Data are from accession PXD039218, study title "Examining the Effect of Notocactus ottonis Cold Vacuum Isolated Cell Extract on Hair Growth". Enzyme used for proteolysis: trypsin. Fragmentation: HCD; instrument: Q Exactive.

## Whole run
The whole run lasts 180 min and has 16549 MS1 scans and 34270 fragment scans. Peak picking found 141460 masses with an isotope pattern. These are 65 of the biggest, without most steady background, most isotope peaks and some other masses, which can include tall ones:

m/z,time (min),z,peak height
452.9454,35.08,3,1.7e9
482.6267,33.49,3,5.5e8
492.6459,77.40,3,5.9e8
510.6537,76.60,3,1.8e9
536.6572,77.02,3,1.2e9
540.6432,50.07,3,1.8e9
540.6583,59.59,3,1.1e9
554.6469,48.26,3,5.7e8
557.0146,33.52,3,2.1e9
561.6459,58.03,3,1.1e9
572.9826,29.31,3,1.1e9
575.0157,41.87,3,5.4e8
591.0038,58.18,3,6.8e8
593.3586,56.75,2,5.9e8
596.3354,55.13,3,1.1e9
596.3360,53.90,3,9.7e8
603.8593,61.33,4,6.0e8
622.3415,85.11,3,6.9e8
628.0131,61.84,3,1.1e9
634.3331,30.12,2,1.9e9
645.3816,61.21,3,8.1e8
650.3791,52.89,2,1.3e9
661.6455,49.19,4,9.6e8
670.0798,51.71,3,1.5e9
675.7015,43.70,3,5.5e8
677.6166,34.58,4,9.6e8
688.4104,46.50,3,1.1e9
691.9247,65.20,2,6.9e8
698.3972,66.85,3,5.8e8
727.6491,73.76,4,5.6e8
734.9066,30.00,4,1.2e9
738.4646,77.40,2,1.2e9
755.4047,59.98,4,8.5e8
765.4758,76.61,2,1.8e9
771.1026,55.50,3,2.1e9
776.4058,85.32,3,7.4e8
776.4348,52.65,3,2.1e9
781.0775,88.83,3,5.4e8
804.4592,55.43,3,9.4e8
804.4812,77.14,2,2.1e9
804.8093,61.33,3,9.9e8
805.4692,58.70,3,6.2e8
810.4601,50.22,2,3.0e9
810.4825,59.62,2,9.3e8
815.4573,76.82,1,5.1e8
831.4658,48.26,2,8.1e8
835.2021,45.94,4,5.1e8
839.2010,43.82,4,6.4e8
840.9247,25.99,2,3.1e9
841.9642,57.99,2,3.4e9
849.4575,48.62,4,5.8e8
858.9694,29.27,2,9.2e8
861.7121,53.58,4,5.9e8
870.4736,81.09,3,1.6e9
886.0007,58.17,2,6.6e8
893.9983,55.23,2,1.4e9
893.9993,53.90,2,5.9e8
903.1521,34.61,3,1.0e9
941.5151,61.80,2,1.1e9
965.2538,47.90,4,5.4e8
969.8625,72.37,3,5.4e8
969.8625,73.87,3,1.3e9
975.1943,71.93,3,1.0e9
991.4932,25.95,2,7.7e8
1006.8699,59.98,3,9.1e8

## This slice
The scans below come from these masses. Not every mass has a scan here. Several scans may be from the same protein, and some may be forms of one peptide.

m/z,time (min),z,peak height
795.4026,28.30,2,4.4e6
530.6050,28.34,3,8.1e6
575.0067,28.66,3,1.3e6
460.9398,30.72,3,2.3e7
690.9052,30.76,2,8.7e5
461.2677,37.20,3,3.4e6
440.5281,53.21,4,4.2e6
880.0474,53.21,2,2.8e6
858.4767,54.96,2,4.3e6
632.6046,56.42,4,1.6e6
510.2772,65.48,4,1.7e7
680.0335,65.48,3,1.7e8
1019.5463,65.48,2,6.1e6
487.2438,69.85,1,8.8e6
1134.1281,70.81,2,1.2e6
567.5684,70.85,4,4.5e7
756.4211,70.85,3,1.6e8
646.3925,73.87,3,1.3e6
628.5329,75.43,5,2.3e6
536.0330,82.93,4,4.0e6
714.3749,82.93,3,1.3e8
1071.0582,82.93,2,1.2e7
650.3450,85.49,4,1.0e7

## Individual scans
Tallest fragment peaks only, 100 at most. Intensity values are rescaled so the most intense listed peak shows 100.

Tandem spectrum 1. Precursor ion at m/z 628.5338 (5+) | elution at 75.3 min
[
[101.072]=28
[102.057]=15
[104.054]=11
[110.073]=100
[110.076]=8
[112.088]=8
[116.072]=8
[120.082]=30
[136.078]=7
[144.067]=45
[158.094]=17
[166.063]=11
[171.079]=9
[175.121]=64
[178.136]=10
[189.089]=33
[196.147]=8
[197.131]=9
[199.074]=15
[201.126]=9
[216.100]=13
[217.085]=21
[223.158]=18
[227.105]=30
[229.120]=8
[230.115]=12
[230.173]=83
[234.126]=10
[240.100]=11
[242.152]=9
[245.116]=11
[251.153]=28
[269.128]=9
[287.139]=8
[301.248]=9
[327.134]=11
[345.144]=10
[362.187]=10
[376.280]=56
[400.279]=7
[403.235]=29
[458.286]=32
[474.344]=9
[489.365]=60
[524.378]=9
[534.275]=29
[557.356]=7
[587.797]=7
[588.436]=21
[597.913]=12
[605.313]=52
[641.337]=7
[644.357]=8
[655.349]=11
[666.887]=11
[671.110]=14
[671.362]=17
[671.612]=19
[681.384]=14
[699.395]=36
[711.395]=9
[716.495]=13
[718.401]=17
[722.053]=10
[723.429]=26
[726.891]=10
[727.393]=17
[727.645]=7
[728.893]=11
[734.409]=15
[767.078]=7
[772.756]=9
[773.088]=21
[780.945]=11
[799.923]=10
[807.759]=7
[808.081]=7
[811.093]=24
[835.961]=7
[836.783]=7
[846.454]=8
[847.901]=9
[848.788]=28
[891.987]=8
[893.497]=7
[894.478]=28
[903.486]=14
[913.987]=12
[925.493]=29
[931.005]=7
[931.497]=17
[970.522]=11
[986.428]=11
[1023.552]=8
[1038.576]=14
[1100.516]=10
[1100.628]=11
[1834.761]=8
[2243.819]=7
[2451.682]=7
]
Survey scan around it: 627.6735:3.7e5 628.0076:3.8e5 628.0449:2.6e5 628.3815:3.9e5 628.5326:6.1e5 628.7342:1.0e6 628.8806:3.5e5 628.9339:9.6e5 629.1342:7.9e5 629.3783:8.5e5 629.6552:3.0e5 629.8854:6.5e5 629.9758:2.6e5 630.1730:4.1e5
Ions assigned:
175.121 → y1 +R
403.235 → y3 +VE
534.275 → y4 +M
605.313 → y5 +A
718.401 → y6 +L
846.454 → y7 +Q
666.887 → y9²⁺ +K[TMT6plex]E
723.429 → y10²⁺ +L
780.945 → y11²⁺ +D
931.005 → y14²⁺ +GQD
734.409 → y17³⁺ +ALR
772.756 → y18³⁺ +D
811.093 → y19³⁺ +D
848.788 → y20³⁺ +L
894.478 → y21³⁺ +H
217.085 → b2 +DT
345.144 → b3 +Q
722.053 → b17³⁺
807.759 → b19³⁺ +EQ
158.094 → y1-NH3
287.139 → y2-NH3
199.074 → b2-H2O
327.134 → b3-H2O
189.089 → a2
101.072 → imm(Q)
102.057 → imm(E)
104.054 → imm(M)
110.073 → imm(H)
112.088 → imm(R-NH3)
230.173 → cleaved tag
773.088 → y18³⁺ M+1
Best candidate: DTQLHLDDALRGQDDLK[TMT6plex]EQLAMVER [almost certain, 99%]

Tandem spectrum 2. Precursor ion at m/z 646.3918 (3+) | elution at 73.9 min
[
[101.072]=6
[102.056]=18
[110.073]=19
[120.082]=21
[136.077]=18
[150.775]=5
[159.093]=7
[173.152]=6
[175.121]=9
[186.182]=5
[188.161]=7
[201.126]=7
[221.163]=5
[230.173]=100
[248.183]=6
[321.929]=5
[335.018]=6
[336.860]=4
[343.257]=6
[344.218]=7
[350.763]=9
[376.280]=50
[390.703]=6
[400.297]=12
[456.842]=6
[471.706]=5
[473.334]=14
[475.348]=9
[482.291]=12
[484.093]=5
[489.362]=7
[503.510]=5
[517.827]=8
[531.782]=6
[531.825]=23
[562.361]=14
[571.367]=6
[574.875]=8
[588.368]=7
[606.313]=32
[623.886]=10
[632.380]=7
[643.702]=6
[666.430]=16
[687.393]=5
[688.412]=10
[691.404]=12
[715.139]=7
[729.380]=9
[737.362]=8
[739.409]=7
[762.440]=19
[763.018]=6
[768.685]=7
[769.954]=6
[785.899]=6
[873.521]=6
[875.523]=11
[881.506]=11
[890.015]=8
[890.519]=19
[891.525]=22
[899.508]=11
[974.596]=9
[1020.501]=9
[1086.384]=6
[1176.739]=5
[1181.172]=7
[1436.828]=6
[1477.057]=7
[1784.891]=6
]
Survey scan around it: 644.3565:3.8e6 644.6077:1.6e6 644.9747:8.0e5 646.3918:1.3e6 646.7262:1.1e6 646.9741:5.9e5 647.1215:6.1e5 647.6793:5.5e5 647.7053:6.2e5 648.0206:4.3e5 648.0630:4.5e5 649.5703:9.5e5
Ions assigned:
376.280 → y1 +K[TMT6plex]
562.361 → y2 +W
691.404 → y3 +E
762.440 → y4 +A
875.523 → y5 +L
974.596 → y6 +V
666.430 → y7²⁺ +K[TMT6plex]
344.218 → b1 +[TMT6plex]-N
606.313 → b3 +FD
482.291 → b4²⁺ +K[TMT6plex]
531.825 → b5²⁺ +V
588.368 → b6²⁺ +L
623.886 → b7²⁺ +A
688.412 → b8²⁺ +E
102.056 → imm(E)
120.082 → imm(F)
159.093 → imm(W)
230.173 → cleaved tag
Best candidate: [TMT6plex]-NFDK[TMT6plex]VLAEWK[TMT6plex] [almost certain, 99%]

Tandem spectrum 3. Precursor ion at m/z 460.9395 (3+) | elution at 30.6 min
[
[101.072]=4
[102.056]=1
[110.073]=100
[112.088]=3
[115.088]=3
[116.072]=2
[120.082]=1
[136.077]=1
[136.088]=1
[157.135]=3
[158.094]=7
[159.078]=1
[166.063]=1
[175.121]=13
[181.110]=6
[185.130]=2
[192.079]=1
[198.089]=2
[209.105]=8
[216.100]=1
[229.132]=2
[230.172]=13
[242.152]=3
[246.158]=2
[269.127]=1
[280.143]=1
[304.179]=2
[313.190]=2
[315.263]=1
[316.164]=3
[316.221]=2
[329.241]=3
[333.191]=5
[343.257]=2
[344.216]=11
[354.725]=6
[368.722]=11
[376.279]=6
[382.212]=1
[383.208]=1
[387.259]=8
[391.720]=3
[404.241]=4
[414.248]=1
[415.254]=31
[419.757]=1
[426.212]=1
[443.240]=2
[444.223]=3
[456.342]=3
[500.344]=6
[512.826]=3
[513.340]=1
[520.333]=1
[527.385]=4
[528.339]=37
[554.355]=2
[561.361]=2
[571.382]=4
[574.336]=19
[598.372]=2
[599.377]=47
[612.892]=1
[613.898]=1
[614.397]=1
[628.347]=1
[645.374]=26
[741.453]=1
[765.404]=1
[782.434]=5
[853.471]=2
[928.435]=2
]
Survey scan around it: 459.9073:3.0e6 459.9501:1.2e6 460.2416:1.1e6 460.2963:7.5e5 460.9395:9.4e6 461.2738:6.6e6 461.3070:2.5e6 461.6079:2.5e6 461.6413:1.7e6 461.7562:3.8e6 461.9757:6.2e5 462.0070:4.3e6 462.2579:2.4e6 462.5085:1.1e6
Ions assigned:
175.121 → y1 +R
246.158 → y2 +A
333.191 → y3 +S
574.336 → y5 +LQ
645.374 → y6 +A
782.434 → y7 +H
391.720 → y7²⁺
853.471 → y8 +A
344.216 → b1 +[TMT6plex]-N
415.254 → b2 +A
528.339 → b3 +L
599.377 → b4 +A
368.722 → b5²⁺ +H
404.241 → b6²⁺ +A
158.094 → y1-NH3
229.132 → y2-NH3
316.164 → y3-NH3
443.240 → y4-H2O
444.223 → y4-NH3
628.347 → y6-NH3
765.404 → y7-NH3
383.208 → y7-NH3²⁺
316.221 → a1
387.259 → a2
500.344 → a3
571.382 → a4
157.135 → internal-AL-CO
159.078 → internal-SA
181.110 → internal-AH-CO
185.130 → internal-AL
198.089 → internal-QS-H2O
209.105 → internal-AH
216.100 → internal-QS
242.152 → internal-LQ
280.143 → internal-AHA
313.190 → internal-ALQ
101.072 → imm(Q)
110.073 → imm(H)
112.088 → imm(R-NH3)
230.172 → cleaved tag
Best candidate: [TMT6plex]-NALAHALQSAR [almost certain, 99%]

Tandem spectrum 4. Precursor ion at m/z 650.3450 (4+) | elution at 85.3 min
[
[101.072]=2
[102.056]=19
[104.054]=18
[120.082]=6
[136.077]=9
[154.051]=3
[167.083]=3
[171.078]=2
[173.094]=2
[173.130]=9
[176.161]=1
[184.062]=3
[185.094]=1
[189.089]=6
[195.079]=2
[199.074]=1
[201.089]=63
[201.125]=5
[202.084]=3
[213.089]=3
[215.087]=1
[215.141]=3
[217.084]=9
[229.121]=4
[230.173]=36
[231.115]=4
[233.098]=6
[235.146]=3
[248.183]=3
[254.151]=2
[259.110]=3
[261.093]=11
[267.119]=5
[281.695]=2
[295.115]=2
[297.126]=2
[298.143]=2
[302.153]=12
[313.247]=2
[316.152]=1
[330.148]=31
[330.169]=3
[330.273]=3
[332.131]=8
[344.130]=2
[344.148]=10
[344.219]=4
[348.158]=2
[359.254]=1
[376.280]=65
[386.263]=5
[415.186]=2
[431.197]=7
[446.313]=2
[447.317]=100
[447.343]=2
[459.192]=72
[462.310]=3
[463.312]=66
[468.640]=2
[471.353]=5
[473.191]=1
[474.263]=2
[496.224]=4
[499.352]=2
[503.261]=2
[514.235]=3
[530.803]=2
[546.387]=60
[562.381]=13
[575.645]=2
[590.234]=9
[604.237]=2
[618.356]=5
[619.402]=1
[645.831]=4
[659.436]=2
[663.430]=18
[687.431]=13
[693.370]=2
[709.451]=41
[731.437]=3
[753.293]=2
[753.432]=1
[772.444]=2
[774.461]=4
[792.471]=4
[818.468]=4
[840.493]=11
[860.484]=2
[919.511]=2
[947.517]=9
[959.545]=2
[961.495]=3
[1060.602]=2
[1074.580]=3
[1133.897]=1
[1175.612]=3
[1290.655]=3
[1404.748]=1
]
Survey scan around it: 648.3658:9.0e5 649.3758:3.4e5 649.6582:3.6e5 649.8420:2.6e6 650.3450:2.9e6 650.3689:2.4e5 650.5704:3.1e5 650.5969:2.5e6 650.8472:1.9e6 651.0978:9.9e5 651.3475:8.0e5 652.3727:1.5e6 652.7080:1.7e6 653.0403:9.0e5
Ions assigned:
376.280 → y1 +K[TMT6plex]
463.312 → y2 +S
562.381 → y3 +V
281.695 → y3²⁺
663.430 → y4 +T
792.471 → y5 +E
217.084 → b2 +SE
330.169 → b3 +L
687.431 → b4 +K[TMT6plex]
344.219 → b4²⁺
818.468 → b5 +M
947.517 → b6 +E
474.263 → b6²⁺
1060.602 → b7 +I
530.803 → b7²⁺
1290.655 → b9 +DD
645.831 → b9²⁺
359.254 → y1-NH3
774.461 → y5-H2O
199.074 → b2-H2O
693.370 → b10-H2O²⁺
189.089 → a2
659.436 → a4
344.148 → internal-IDD
415.186 → internal-DDLA
473.191 → internal-EIDD
618.356 → internal-K[TMT6plex]ME
731.437 → internal-ELK[TMT6plex]M
102.056 → imm(E)
104.054 → imm(M)
230.173 → cleaved tag
Best candidate: SELK[TMT6plex]MEIDDLASNMETVSK[TMT6plex] [almost certain, 99%]

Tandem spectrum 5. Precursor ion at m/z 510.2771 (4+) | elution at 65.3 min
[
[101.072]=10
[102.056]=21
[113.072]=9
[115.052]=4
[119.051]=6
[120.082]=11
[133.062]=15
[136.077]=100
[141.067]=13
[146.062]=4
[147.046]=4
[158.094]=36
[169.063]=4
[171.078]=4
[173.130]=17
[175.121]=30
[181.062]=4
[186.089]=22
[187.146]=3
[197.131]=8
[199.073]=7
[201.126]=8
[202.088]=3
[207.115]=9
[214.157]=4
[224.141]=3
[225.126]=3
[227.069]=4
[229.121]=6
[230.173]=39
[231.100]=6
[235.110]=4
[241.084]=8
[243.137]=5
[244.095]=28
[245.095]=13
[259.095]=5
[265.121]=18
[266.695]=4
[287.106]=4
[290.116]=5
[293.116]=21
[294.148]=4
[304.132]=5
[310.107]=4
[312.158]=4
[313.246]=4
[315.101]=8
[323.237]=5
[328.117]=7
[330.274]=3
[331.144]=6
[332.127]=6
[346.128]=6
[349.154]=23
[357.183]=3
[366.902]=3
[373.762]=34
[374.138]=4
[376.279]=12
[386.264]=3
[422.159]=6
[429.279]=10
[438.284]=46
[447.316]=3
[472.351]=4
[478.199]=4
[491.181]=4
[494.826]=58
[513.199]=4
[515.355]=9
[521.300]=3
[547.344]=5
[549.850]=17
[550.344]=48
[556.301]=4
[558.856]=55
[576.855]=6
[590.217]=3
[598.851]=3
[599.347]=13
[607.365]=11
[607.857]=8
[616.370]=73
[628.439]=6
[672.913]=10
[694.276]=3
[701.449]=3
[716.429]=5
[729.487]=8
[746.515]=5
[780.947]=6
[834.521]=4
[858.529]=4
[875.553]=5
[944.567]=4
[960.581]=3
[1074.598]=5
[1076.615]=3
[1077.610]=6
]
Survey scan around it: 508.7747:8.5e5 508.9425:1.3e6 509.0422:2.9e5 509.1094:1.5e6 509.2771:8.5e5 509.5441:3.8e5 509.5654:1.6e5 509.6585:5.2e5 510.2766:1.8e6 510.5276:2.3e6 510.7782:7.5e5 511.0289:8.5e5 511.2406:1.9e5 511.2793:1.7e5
Ions assigned:
175.121 → y1 +R
266.695 → y2²⁺ +K[TMT6plex]
323.237 → y3²⁺ +L
746.515 → y4 +T
373.762 → y4²⁺
875.553 → y5 +E
438.284 → y5²⁺
494.826 → y6²⁺ +L
558.856 → y7²⁺ +Q
616.370 → y8²⁺ +D
672.913 → y9²⁺ +L
716.429 → y10²⁺ +S
780.947 → y11²⁺ +E
186.089 → b2 +NA
349.154 → b3 +Y
478.199 → b4 +E
694.276 → b6 +ES
515.355 → y2-NH3
628.439 → y3-NH3
729.487 → y4-NH3
858.529 → y5-NH3
429.279 → y5-H2O²⁺
549.850 → y7-H2O²⁺
550.344 → y7-NH3²⁺
607.365 → y8-H2O²⁺
607.857 → y8-NH3²⁺
169.063 → b2-NH3
331.144 → b3-H2O
332.127 → b3-NH3
590.217 → b5-NH3
158.094 → a2
173.130 → internal-SL-CO
201.126 → internal-SL
207.115 → internal-AY-CO
225.126 → internal-LE-H2O
229.121 → internal-LD
231.100 → internal-ET
235.110 → internal-AY
241.084 → internal-EE-H2O
243.137 → internal-LE
244.095 → internal-DQ
259.095 → internal-EE
265.121 → internal-YE-CO
293.116 → internal-YE
328.117 → internal-EES-H2O
346.128 → internal-EES
357.183 → internal-LDQ
422.159 → internal-YEE
701.449 → internal-ETLK[TMT6plex]
101.072 → imm(Q)
102.056 → imm(E)
136.077 → imm(Y)
230.173 → cleaved tag
Best candidate: NAYEESLDQLETLK[TMT6plex]R [almost certain, 99%]

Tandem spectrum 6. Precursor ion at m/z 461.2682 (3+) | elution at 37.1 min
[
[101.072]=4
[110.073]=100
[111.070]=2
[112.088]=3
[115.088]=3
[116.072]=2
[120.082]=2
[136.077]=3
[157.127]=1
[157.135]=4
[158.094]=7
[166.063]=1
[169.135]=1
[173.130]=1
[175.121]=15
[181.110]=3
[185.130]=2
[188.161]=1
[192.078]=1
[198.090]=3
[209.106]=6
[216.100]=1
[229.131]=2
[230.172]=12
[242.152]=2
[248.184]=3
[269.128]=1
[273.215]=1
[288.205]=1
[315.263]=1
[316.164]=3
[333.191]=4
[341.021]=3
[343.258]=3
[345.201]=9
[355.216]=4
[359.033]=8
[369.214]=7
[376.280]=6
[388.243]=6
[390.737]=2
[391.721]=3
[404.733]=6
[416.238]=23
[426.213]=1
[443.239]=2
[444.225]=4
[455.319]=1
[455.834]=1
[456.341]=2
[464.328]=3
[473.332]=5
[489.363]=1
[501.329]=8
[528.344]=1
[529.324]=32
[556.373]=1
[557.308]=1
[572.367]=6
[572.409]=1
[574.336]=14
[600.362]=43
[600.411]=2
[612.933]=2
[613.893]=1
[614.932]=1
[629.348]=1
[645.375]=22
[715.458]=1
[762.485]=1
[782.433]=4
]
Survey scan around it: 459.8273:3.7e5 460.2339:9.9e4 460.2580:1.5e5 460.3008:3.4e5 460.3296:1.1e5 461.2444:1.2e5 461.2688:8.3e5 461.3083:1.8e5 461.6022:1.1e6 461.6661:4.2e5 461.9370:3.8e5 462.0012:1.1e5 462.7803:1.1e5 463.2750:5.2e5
Compared with scan 3, the neutral mass is about 0.99 Da heavier. Shared peaks include scan 3's y1, y3, y5, y6, y7 and y7²⁺. Moved by the same mass, divided by the ion's charge: that scan's b1 to 345.201, b2 to 416.238, b3 to 529.324, b4 to 600.362, b5²⁺ to 369.214.
Ions assigned:
175.121 → y1 +R
333.191 → y3 +SA
574.336 → y5 +LQ
645.375 → y6 +A
782.433 → y7 +H
391.721 → y7²⁺
345.201 → b1 +[TMT6plex]-N[Deamidated]
416.238 → b2 +A
529.324 → b3 +L
600.362 → b4 +A
369.214 → b5²⁺ +H
404.733 → b6²⁺ +A
158.094 → y1-NH3
229.131 → y2-NH3
316.164 → y3-NH3
443.239 → y4-H2O
444.225 → y4-NH3
557.308 → y5-NH3
388.243 → a2
501.329 → a3
572.367 → a4
157.135 → internal-AL-CO
181.110 → internal-AH-CO
185.130 → internal-AL
198.090 → internal-QS-H2O
209.106 → internal-AH
216.100 → internal-QS
242.152 → internal-LQ
101.072 → imm(Q)
110.073 → imm(H)
112.088 → imm(R-NH3)
230.172 → cleaved tag
Best candidate: [TMT6plex]-N[Deamidated]ALAHALQSAR [almost certain, 99%]

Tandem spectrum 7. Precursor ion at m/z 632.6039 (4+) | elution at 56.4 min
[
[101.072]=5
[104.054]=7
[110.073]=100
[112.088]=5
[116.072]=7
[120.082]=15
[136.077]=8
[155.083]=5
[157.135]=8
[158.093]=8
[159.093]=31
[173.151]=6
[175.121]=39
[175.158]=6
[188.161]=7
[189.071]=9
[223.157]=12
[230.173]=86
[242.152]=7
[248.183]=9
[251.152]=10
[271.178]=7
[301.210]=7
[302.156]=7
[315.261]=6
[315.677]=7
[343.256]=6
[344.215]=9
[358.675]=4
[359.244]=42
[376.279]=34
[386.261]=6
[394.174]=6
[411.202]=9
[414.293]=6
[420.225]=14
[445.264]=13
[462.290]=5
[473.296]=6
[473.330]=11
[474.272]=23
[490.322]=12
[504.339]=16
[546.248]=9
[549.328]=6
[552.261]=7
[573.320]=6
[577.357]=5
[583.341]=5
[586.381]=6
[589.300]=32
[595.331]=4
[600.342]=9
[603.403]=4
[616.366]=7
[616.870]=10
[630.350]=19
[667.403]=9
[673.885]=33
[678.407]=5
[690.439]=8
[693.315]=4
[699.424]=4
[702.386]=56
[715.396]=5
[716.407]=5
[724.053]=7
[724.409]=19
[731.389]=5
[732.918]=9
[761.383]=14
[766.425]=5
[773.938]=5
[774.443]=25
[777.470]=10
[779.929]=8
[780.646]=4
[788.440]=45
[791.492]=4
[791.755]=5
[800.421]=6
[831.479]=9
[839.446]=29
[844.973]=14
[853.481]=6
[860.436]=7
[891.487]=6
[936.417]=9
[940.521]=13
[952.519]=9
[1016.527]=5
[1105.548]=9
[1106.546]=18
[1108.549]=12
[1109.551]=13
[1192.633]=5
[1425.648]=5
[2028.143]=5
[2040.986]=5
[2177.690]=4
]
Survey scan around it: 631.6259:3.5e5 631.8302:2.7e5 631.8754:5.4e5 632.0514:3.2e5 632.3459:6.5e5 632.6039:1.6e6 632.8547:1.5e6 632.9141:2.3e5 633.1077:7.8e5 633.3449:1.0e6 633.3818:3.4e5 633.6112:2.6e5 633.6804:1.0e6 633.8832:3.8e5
Ions assigned:
175.121 → y1 +R
359.244 → y3 +AL
474.272 → y4 +D
589.300 → y5 +D
702.386 → y6 +L
839.446 → y7 +H
420.225 → y7²⁺
952.519 → y8 +L
344.215 → b1 +[TMT6plex]-N
445.264 → b2 +T
573.320 → b3 +Q
630.350 → b4 +G
761.383 → b5 +M
616.366 → b7²⁺ +LK[TMT6plex]
673.885 → b8²⁺ +D
724.409 → b9²⁺ +T
788.440 → b10²⁺ +Q
844.973 → b11²⁺ +L
158.093 → y1-NH3
271.178 → y2-NH3
940.521 → y14-H2O²⁺
715.396 → b9-H2O²⁺
779.929 → b10-NH3²⁺
189.071 → internal-GM
223.157 → internal-LH-CO
242.152 → internal-QL
251.152 → internal-LH
302.156 → internal-GML
473.296 → internal-K[TMT6plex]D
586.381 → internal-LK[TMT6plex]D
101.072 → imm(Q)
104.054 → imm(M)
110.073 → imm(H)
112.088 → imm(R-NH3)
230.173 → cleaved tag
616.870 → b7²⁺ M+1
Best candidate: [TMT6plex]-NTQGMLK[TMT6plex]DTQLHLDDALR [almost certain, 99%]

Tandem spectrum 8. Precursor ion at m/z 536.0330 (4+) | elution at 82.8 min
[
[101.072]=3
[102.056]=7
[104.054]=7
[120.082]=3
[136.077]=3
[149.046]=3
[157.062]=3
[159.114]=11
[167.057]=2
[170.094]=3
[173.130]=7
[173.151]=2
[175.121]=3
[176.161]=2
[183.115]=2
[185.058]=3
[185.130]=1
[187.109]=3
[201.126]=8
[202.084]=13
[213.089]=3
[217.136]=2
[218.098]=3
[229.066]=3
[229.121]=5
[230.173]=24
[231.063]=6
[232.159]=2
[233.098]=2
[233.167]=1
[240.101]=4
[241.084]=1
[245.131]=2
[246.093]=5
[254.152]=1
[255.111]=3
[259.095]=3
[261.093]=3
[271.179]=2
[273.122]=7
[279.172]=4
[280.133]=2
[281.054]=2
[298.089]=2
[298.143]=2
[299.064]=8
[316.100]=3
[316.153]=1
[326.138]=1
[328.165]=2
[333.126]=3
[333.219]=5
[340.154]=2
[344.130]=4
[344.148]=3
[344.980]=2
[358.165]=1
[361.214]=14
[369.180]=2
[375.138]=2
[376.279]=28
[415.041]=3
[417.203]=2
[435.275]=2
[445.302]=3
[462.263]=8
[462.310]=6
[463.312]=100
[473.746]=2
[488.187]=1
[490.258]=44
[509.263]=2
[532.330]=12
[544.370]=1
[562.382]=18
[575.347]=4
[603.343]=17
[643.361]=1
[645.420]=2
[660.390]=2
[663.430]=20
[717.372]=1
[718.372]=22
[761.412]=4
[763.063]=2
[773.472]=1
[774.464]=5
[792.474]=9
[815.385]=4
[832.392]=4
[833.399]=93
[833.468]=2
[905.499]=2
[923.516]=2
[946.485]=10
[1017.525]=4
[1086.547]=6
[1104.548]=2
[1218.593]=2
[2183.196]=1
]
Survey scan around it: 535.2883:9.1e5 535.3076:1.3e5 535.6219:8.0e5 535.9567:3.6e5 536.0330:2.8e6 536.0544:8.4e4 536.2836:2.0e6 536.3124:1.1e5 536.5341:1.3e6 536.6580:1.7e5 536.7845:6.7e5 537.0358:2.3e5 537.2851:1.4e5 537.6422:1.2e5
Compared with scan 4, this peptide measures about 457.25 Da lighter. Shared peaks include that scan's y1, y2, y3, y4 and y5. Moved by the same mass: scan 4's b5 to 361.214 (b1 here), b6 to 490.258 (b2 here), b7 to 603.343 (b3 here), b9 to 833.399 (b5 here).
Ions assigned:
376.279 → y1 +K[TMT6plex]
463.312 → y2 +S
232.159 → y2²⁺
562.382 → y3 +V
663.430 → y4 +T
792.474 → y5 +E
923.516 → y6 +M
462.263 → y6²⁺
361.214 → b1 +[TMT6plex]-M
490.258 → b2 +E
603.343 → b3 +I
718.372 → b4 +D
833.399 → b5 +D
946.485 → b6 +L
1017.525 → b7 +A
1104.548 → b8 +S
1218.593 → b9 +N
445.302 → y2-H2O
544.370 → y3-H2O
645.420 → y4-H2O
774.464 → y5-H2O
905.499 → y6-H2O
815.385 → b5-H2O
1086.547 → b8-H2O
333.219 → a1
575.347 → a3
159.114 → internal-VS-CO
173.130 → internal-TV-CO
183.115 → internal-TV-H2O
185.130 → internal-LA
187.109 → internal-VS
201.126 → internal-TV
202.084 → internal-SN
218.098 → internal-NM-CO
229.121 → internal-ID
231.063 → internal-DD
233.098 → internal-ME-CO
246.093 → internal-NM
255.111 → internal-ASN-H2O
261.093 → internal-ME
273.122 → internal-ASN
333.126 → internal-SNM
340.154 → internal-EID-H2O
344.148 → internal-IDD
358.165 → internal-EID
375.138 → internal-NME
417.203 → internal-ETVS
102.056 → imm(E)
104.054 → imm(M)
230.173 → cleaved tag
Best candidate: [TMT6plex]-MEIDDLASNMETVSK[TMT6plex] [almost certain, 99%]

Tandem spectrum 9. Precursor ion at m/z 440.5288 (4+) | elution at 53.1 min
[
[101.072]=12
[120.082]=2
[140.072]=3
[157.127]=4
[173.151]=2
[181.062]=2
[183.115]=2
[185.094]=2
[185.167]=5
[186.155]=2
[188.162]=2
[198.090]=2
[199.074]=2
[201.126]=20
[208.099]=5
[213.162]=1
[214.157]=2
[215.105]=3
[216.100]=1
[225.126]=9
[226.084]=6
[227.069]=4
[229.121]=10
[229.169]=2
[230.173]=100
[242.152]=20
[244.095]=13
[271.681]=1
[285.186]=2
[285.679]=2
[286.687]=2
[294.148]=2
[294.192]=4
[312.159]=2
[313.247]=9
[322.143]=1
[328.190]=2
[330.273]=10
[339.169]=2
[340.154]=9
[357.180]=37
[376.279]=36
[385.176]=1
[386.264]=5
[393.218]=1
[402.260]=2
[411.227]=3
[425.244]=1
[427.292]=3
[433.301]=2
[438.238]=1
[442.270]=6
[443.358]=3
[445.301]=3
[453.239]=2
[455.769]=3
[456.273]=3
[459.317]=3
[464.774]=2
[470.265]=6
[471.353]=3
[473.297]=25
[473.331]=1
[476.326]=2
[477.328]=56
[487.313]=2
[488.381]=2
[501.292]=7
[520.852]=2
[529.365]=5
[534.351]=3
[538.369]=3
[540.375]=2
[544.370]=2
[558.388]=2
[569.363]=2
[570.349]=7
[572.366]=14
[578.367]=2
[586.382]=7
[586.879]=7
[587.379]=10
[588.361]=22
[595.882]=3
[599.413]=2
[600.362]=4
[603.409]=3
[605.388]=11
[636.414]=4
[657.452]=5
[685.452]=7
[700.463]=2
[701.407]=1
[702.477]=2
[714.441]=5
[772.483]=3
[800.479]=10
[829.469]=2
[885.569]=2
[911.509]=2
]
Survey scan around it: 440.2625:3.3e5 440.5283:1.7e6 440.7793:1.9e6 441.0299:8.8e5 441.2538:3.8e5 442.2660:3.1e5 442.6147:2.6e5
Ions assigned:
376.279 → y1 +K[TMT6plex]
477.328 → y2 +T
605.388 → y3 +Q
538.369 → y5²⁺ +K[TMT6plex]L
595.882 → y6²⁺ +D
242.152 → b2 +LQ
357.180 → b3 +D
470.265 → b4 +L
459.317 → y2-H2O
587.379 → y3-H2O
588.361 → y3-NH3
294.192 → y3-H2O²⁺
700.463 → y4-H2O
529.365 → y5-H2O²⁺
586.879 → y6-H2O²⁺
636.414 → y7-H2O²⁺
225.126 → b2-NH3
339.169 → b3-H2O
340.154 → b3-NH3
453.239 → b4-NH3
214.157 → a2
442.270 → a4
328.190 → internal-DLV
572.366 → internal-VDK[TMT6plex]
586.382 → internal-DK[TMT6plex]L
599.413 → internal-K[TMT6plex]LQ
685.452 → internal-LVDK[TMT6plex]
714.441 → internal-DK[TMT6plex]LQ
101.072 → imm(Q)
230.173 → cleaved tag
Best candidate: LQDLVDK[TMT6plex]LQTK[TMT6plex] [almost certain, 99%]

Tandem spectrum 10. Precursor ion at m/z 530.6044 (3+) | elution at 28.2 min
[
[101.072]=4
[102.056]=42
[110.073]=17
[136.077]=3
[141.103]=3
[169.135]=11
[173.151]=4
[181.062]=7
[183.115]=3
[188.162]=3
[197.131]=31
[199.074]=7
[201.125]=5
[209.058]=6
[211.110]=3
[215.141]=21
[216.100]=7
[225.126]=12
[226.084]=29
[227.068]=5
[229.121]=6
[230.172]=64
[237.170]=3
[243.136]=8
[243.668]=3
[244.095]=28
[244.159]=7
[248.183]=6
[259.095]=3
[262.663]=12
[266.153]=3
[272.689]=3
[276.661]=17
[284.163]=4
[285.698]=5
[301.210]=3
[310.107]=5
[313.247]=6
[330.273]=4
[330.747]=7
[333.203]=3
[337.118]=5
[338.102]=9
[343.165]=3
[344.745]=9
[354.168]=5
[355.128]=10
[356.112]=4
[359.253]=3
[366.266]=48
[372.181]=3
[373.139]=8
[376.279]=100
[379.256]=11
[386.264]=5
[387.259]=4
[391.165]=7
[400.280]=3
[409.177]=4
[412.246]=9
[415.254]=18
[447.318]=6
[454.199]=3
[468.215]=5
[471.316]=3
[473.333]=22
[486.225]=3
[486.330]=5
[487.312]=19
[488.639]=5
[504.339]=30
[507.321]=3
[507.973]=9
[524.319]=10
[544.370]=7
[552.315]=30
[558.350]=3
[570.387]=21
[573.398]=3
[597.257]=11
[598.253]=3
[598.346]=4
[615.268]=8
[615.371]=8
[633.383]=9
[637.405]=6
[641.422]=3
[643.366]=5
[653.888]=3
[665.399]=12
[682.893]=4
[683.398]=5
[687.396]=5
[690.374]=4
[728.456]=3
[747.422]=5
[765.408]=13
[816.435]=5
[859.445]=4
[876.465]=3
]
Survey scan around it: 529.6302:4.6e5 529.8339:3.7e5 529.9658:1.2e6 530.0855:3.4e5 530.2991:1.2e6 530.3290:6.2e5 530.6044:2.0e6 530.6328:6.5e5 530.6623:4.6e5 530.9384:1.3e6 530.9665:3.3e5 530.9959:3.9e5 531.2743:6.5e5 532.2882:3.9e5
Ions assigned:
376.279 → y1 +K[TMT6plex]
504.339 → y2 +Q
633.383 → y3 +E
747.422 → y4 +N
876.465 → y5 +E
243.136 → b2 +EL
372.181 → b3 +E
486.225 → b4 +N
615.268 → b5 +E
359.253 → y1-NH3
486.330 → y2-H2O
487.312 → y2-NH3
244.159 → y2-NH3²⁺
615.371 → y3-H2O
859.445 → y5-NH3
225.126 → b2-H2O
354.168 → b3-H2O
468.215 → b4-H2O
597.257 → b5-H2O
102.056 → a1
215.141 → a2
343.165 → internal-NEV
355.128 → internal-ENE-H2O
373.139 → internal-ENE
101.072 → imm(Q)
230.172 → cleaved tag
Best candidate: ELENEVENEQK[TMT6plex] [almost certain, 99%]

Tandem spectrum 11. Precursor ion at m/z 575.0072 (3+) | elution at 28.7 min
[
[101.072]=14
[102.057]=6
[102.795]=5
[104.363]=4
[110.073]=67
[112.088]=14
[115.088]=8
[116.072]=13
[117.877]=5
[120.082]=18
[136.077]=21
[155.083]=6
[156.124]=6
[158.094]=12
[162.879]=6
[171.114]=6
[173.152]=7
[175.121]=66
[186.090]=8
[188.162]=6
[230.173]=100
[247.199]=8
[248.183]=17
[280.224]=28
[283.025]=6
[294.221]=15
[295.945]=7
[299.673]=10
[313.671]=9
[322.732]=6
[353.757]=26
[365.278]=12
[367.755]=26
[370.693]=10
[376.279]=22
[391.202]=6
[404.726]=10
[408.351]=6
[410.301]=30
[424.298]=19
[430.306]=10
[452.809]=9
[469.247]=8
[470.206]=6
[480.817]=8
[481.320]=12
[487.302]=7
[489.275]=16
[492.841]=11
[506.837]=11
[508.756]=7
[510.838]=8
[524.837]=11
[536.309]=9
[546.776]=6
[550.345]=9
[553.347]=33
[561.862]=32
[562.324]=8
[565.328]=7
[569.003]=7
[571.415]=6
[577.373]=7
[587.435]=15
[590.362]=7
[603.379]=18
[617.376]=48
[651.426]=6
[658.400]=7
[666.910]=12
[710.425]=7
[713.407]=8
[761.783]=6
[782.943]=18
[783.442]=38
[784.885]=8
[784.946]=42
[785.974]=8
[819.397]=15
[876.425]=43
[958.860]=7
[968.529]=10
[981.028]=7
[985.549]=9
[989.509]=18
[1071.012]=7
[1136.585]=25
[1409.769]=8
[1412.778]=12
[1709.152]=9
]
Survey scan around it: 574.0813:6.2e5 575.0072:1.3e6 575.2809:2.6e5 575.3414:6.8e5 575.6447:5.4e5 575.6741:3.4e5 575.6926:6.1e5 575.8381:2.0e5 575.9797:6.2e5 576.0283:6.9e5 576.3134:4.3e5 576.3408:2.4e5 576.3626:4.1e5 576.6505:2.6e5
Ions assigned:
175.121 → y1 +R
819.397 → y8
876.425 → y9 +G
989.509 → y10 +I
1136.585 → y11 +F
587.435 → b1 +[TMT6plex]-K[TMT6plex]
294.221 → b1²⁺
367.755 → b2²⁺ +F
424.298 → b3²⁺ +I
452.809 → b4²⁺ +G
481.320 → b5²⁺ +G
524.837 → b6²⁺ +S
553.347 → b7²⁺ +G
617.376 → b8²⁺ +Q
666.910 → b9²⁺ +V
710.425 → b10²⁺ +S
158.094 → y1-NH3
658.400 → b9-NH3²⁺
569.003 → precursor-H2O³⁺
101.072 → imm(Q)
102.057 → imm(E)
112.088 → imm(R-NH3)
120.082 → imm(F)
230.173 → cleaved tag
Best candidate: [TMT6plex]-K[TMT6plex]FIGGSGQVSER [almost certain, 99%]

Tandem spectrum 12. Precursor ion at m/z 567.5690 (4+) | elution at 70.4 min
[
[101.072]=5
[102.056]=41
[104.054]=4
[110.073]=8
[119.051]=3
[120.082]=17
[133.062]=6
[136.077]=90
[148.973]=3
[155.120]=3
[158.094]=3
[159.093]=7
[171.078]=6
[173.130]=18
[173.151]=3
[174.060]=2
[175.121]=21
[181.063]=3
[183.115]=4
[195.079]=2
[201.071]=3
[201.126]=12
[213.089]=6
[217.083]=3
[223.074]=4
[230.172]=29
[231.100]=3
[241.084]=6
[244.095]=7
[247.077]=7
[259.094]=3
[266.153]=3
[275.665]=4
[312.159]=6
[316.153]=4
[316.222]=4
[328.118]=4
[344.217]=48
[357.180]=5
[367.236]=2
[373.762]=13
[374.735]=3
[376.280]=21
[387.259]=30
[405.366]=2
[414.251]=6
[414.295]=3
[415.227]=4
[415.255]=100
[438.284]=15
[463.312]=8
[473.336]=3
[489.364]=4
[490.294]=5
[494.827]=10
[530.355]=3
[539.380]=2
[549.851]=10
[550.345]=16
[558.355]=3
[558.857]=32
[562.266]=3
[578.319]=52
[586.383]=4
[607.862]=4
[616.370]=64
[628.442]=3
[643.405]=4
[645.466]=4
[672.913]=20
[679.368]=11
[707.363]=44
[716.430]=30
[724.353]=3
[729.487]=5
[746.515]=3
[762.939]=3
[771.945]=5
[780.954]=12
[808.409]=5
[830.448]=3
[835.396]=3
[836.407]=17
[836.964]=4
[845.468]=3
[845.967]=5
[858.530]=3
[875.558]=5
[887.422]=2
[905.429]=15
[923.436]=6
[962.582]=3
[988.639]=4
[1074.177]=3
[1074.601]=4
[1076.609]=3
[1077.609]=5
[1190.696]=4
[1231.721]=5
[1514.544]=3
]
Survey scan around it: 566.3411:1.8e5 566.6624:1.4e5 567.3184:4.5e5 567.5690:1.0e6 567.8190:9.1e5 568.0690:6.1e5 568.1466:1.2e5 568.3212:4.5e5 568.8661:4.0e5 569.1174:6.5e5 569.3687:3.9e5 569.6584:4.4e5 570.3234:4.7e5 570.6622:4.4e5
Against scan 5, this peptide measures about 229.17 Da heavier. The peaks in common include scan 5's y5, y5²⁺, y6²⁺, y7²⁺, y8²⁺, y9²⁺, y10²⁺ and y11²⁺. Shifted by that mass: that scan's b2 to 415.255, b3 to 578.319, b4 to 707.363, b6 to 923.436.
Ions assigned:
175.121 → y1 +R
645.466 → y3 +LK[TMT6plex]
746.515 → y4 +T
373.762 → y4²⁺
875.558 → y5 +E
438.284 → y5²⁺
988.639 → y6 +L
494.827 → y6²⁺
558.857 → y7²⁺ +Q
616.370 → y8²⁺ +D
672.913 → y9²⁺ +L
716.430 → y10²⁺ +S
780.954 → y11²⁺ +E
845.468 → y12²⁺ +E
344.217 → b1 +[TMT6plex]-N
415.255 → b2 +A
578.319 → b3 +Y
707.363 → b4 +E
836.407 → b5 +E
923.436 → b6 +S
158.094 → y1-NH3
628.442 → y3-NH3
729.487 → y4-NH3
858.530 → y5-NH3
549.851 → y7-H2O²⁺
550.345 → y7-NH3²⁺
607.862 → y8-NH3²⁺
771.945 → y11-H2O²⁺
836.964 → y12-NH3²⁺
905.429 → b6-H2O
316.222 → a1
387.259 → a2
679.368 → a4
808.409 → a5
173.130 → internal-SL-CO
183.115 → internal-SL-H2O
201.126 → internal-SL
213.089 → internal-ET-H2O
217.083 → internal-ES
231.100 → internal-ET
241.084 → internal-EE-H2O
244.095 → internal-DQ
259.094 → internal-EE
316.153 → internal-SLD
357.180 → internal-LDQ
101.072 → imm(Q)
102.056 → imm(E)
136.077 → imm(Y)
230.172 → cleaved tag
845.967 → y12²⁺ M+1
Best candidate: [TMT6plex]-NAYEESLDQLETLK[TMT6plex]R [almost certain, 99%]

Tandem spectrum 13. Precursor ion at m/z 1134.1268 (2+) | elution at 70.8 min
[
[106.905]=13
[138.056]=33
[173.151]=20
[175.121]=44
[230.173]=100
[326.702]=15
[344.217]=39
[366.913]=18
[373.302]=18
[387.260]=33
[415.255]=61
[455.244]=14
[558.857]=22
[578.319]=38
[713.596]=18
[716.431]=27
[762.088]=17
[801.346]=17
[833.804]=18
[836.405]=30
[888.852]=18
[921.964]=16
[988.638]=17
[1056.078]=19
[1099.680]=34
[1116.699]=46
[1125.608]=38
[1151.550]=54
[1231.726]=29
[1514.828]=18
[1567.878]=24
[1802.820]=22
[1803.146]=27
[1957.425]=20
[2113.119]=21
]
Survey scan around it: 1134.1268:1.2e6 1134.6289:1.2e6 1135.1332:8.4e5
Same neutral mass as scan 12, at another charge and at about the same time. Shared peaks include that scan's b1, b2, b3, b5, y1, y6, y7²⁺ and y10²⁺.
Ions assigned:
175.121 → y1 +R
988.638 → y6
1116.699 → y7 +Q
558.857 → y7²⁺
1231.726 → y8 +D
716.431 → y10²⁺ +SL
344.217 → b1 +[TMT6plex]-N
415.255 → b2 +A
578.319 → b3 +Y
836.405 → b5 +EE
1151.550 → b8 +SLD
1099.680 → y7-NH3
387.260 → a2
1125.608 → precursor-NH3²⁺
230.173 → cleaved tag
Best candidate: [TMT6plex]-NAYEESLDQLETLK[TMT6plex]R [almost certain, 99%]

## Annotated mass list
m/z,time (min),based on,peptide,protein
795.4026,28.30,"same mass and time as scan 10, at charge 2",ELENEVENEQK[TMT6plex],Myh4
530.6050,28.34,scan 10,ELENEVENEQK[TMT6plex],Myh4
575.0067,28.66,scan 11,[TMT6plex]-K[TMT6plex]FIGGSGQVSER,Maob
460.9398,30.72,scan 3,[TMT6plex]-NALAHALQSAR,Myh4 (or a close relative)
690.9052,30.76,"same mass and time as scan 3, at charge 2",[TMT6plex]-NALAHALQSAR,Myh4 (or a close relative)
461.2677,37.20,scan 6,[TMT6plex]-N[Deamidated]ALAHALQSAR,Myh4 (or a close relative)
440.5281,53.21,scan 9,LQDLVDK[TMT6plex]LQTK[TMT6plex],Myh4
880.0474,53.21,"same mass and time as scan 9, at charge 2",LQDLVDK[TMT6plex]LQTK[TMT6plex],Myh4
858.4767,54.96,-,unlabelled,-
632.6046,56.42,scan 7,[TMT6plex]-NTQGMLK[TMT6plex]DTQLHLDDALR,Myh4
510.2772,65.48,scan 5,NAYEESLDQLETLK[TMT6plex]R,Myh4 (or a close relative)
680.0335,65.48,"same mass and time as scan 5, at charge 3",NAYEESLDQLETLK[TMT6plex]R,Myh4 (or a close relative)
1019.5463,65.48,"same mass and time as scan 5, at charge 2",NAYEESLDQLETLK[TMT6plex]R,Myh4 (or a close relative)
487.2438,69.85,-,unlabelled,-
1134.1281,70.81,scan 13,[TMT6plex]-NAYEESLDQLETLK[TMT6plex]R,Myh4 (or a close relative)
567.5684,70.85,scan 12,[TMT6plex]-NAYEESLDQLETLK[TMT6plex]R,Myh4 (or a close relative)
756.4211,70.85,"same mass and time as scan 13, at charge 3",[TMT6plex]-NAYEESLDQLETLK[TMT6plex]R,Myh4 (or a close relative)
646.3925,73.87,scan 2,[TMT6plex]-NFDK[TMT6plex]VLAEWK[TMT6plex],Myh4 (or a close relative)
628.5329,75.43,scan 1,DTQLHLDDALRGQDDLK[TMT6plex]EQLAMVER,Myh4
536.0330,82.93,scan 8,[TMT6plex]-MEIDDLASNMETVSK[TMT6plex],Myh4
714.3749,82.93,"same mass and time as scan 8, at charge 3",[TMT6plex]-MEIDDLASNMETVSK[TMT6plex],Myh4
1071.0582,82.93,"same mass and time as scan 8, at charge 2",[TMT6plex]-MEIDDLASNMETVSK[TMT6plex],Myh4
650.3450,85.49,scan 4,SELK[TMT6plex]MEIDDLASNMETVSK[TMT6plex],Myh4

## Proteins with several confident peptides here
- Scans 1, 2, 3, 4, 5, 6, 7, 8, 9, 10, 12 and 13: 9 peptides of Myosin-4 (Myh4, Q5SX39, Mus musculus). These scans cover residues 1226-1244, 1331-1341, 1452-1461, 1490-1504, 1649-1680, 1825-1835 and 1868-1878 of its 1939 residues. 3 of the peptides could also come from a close relative.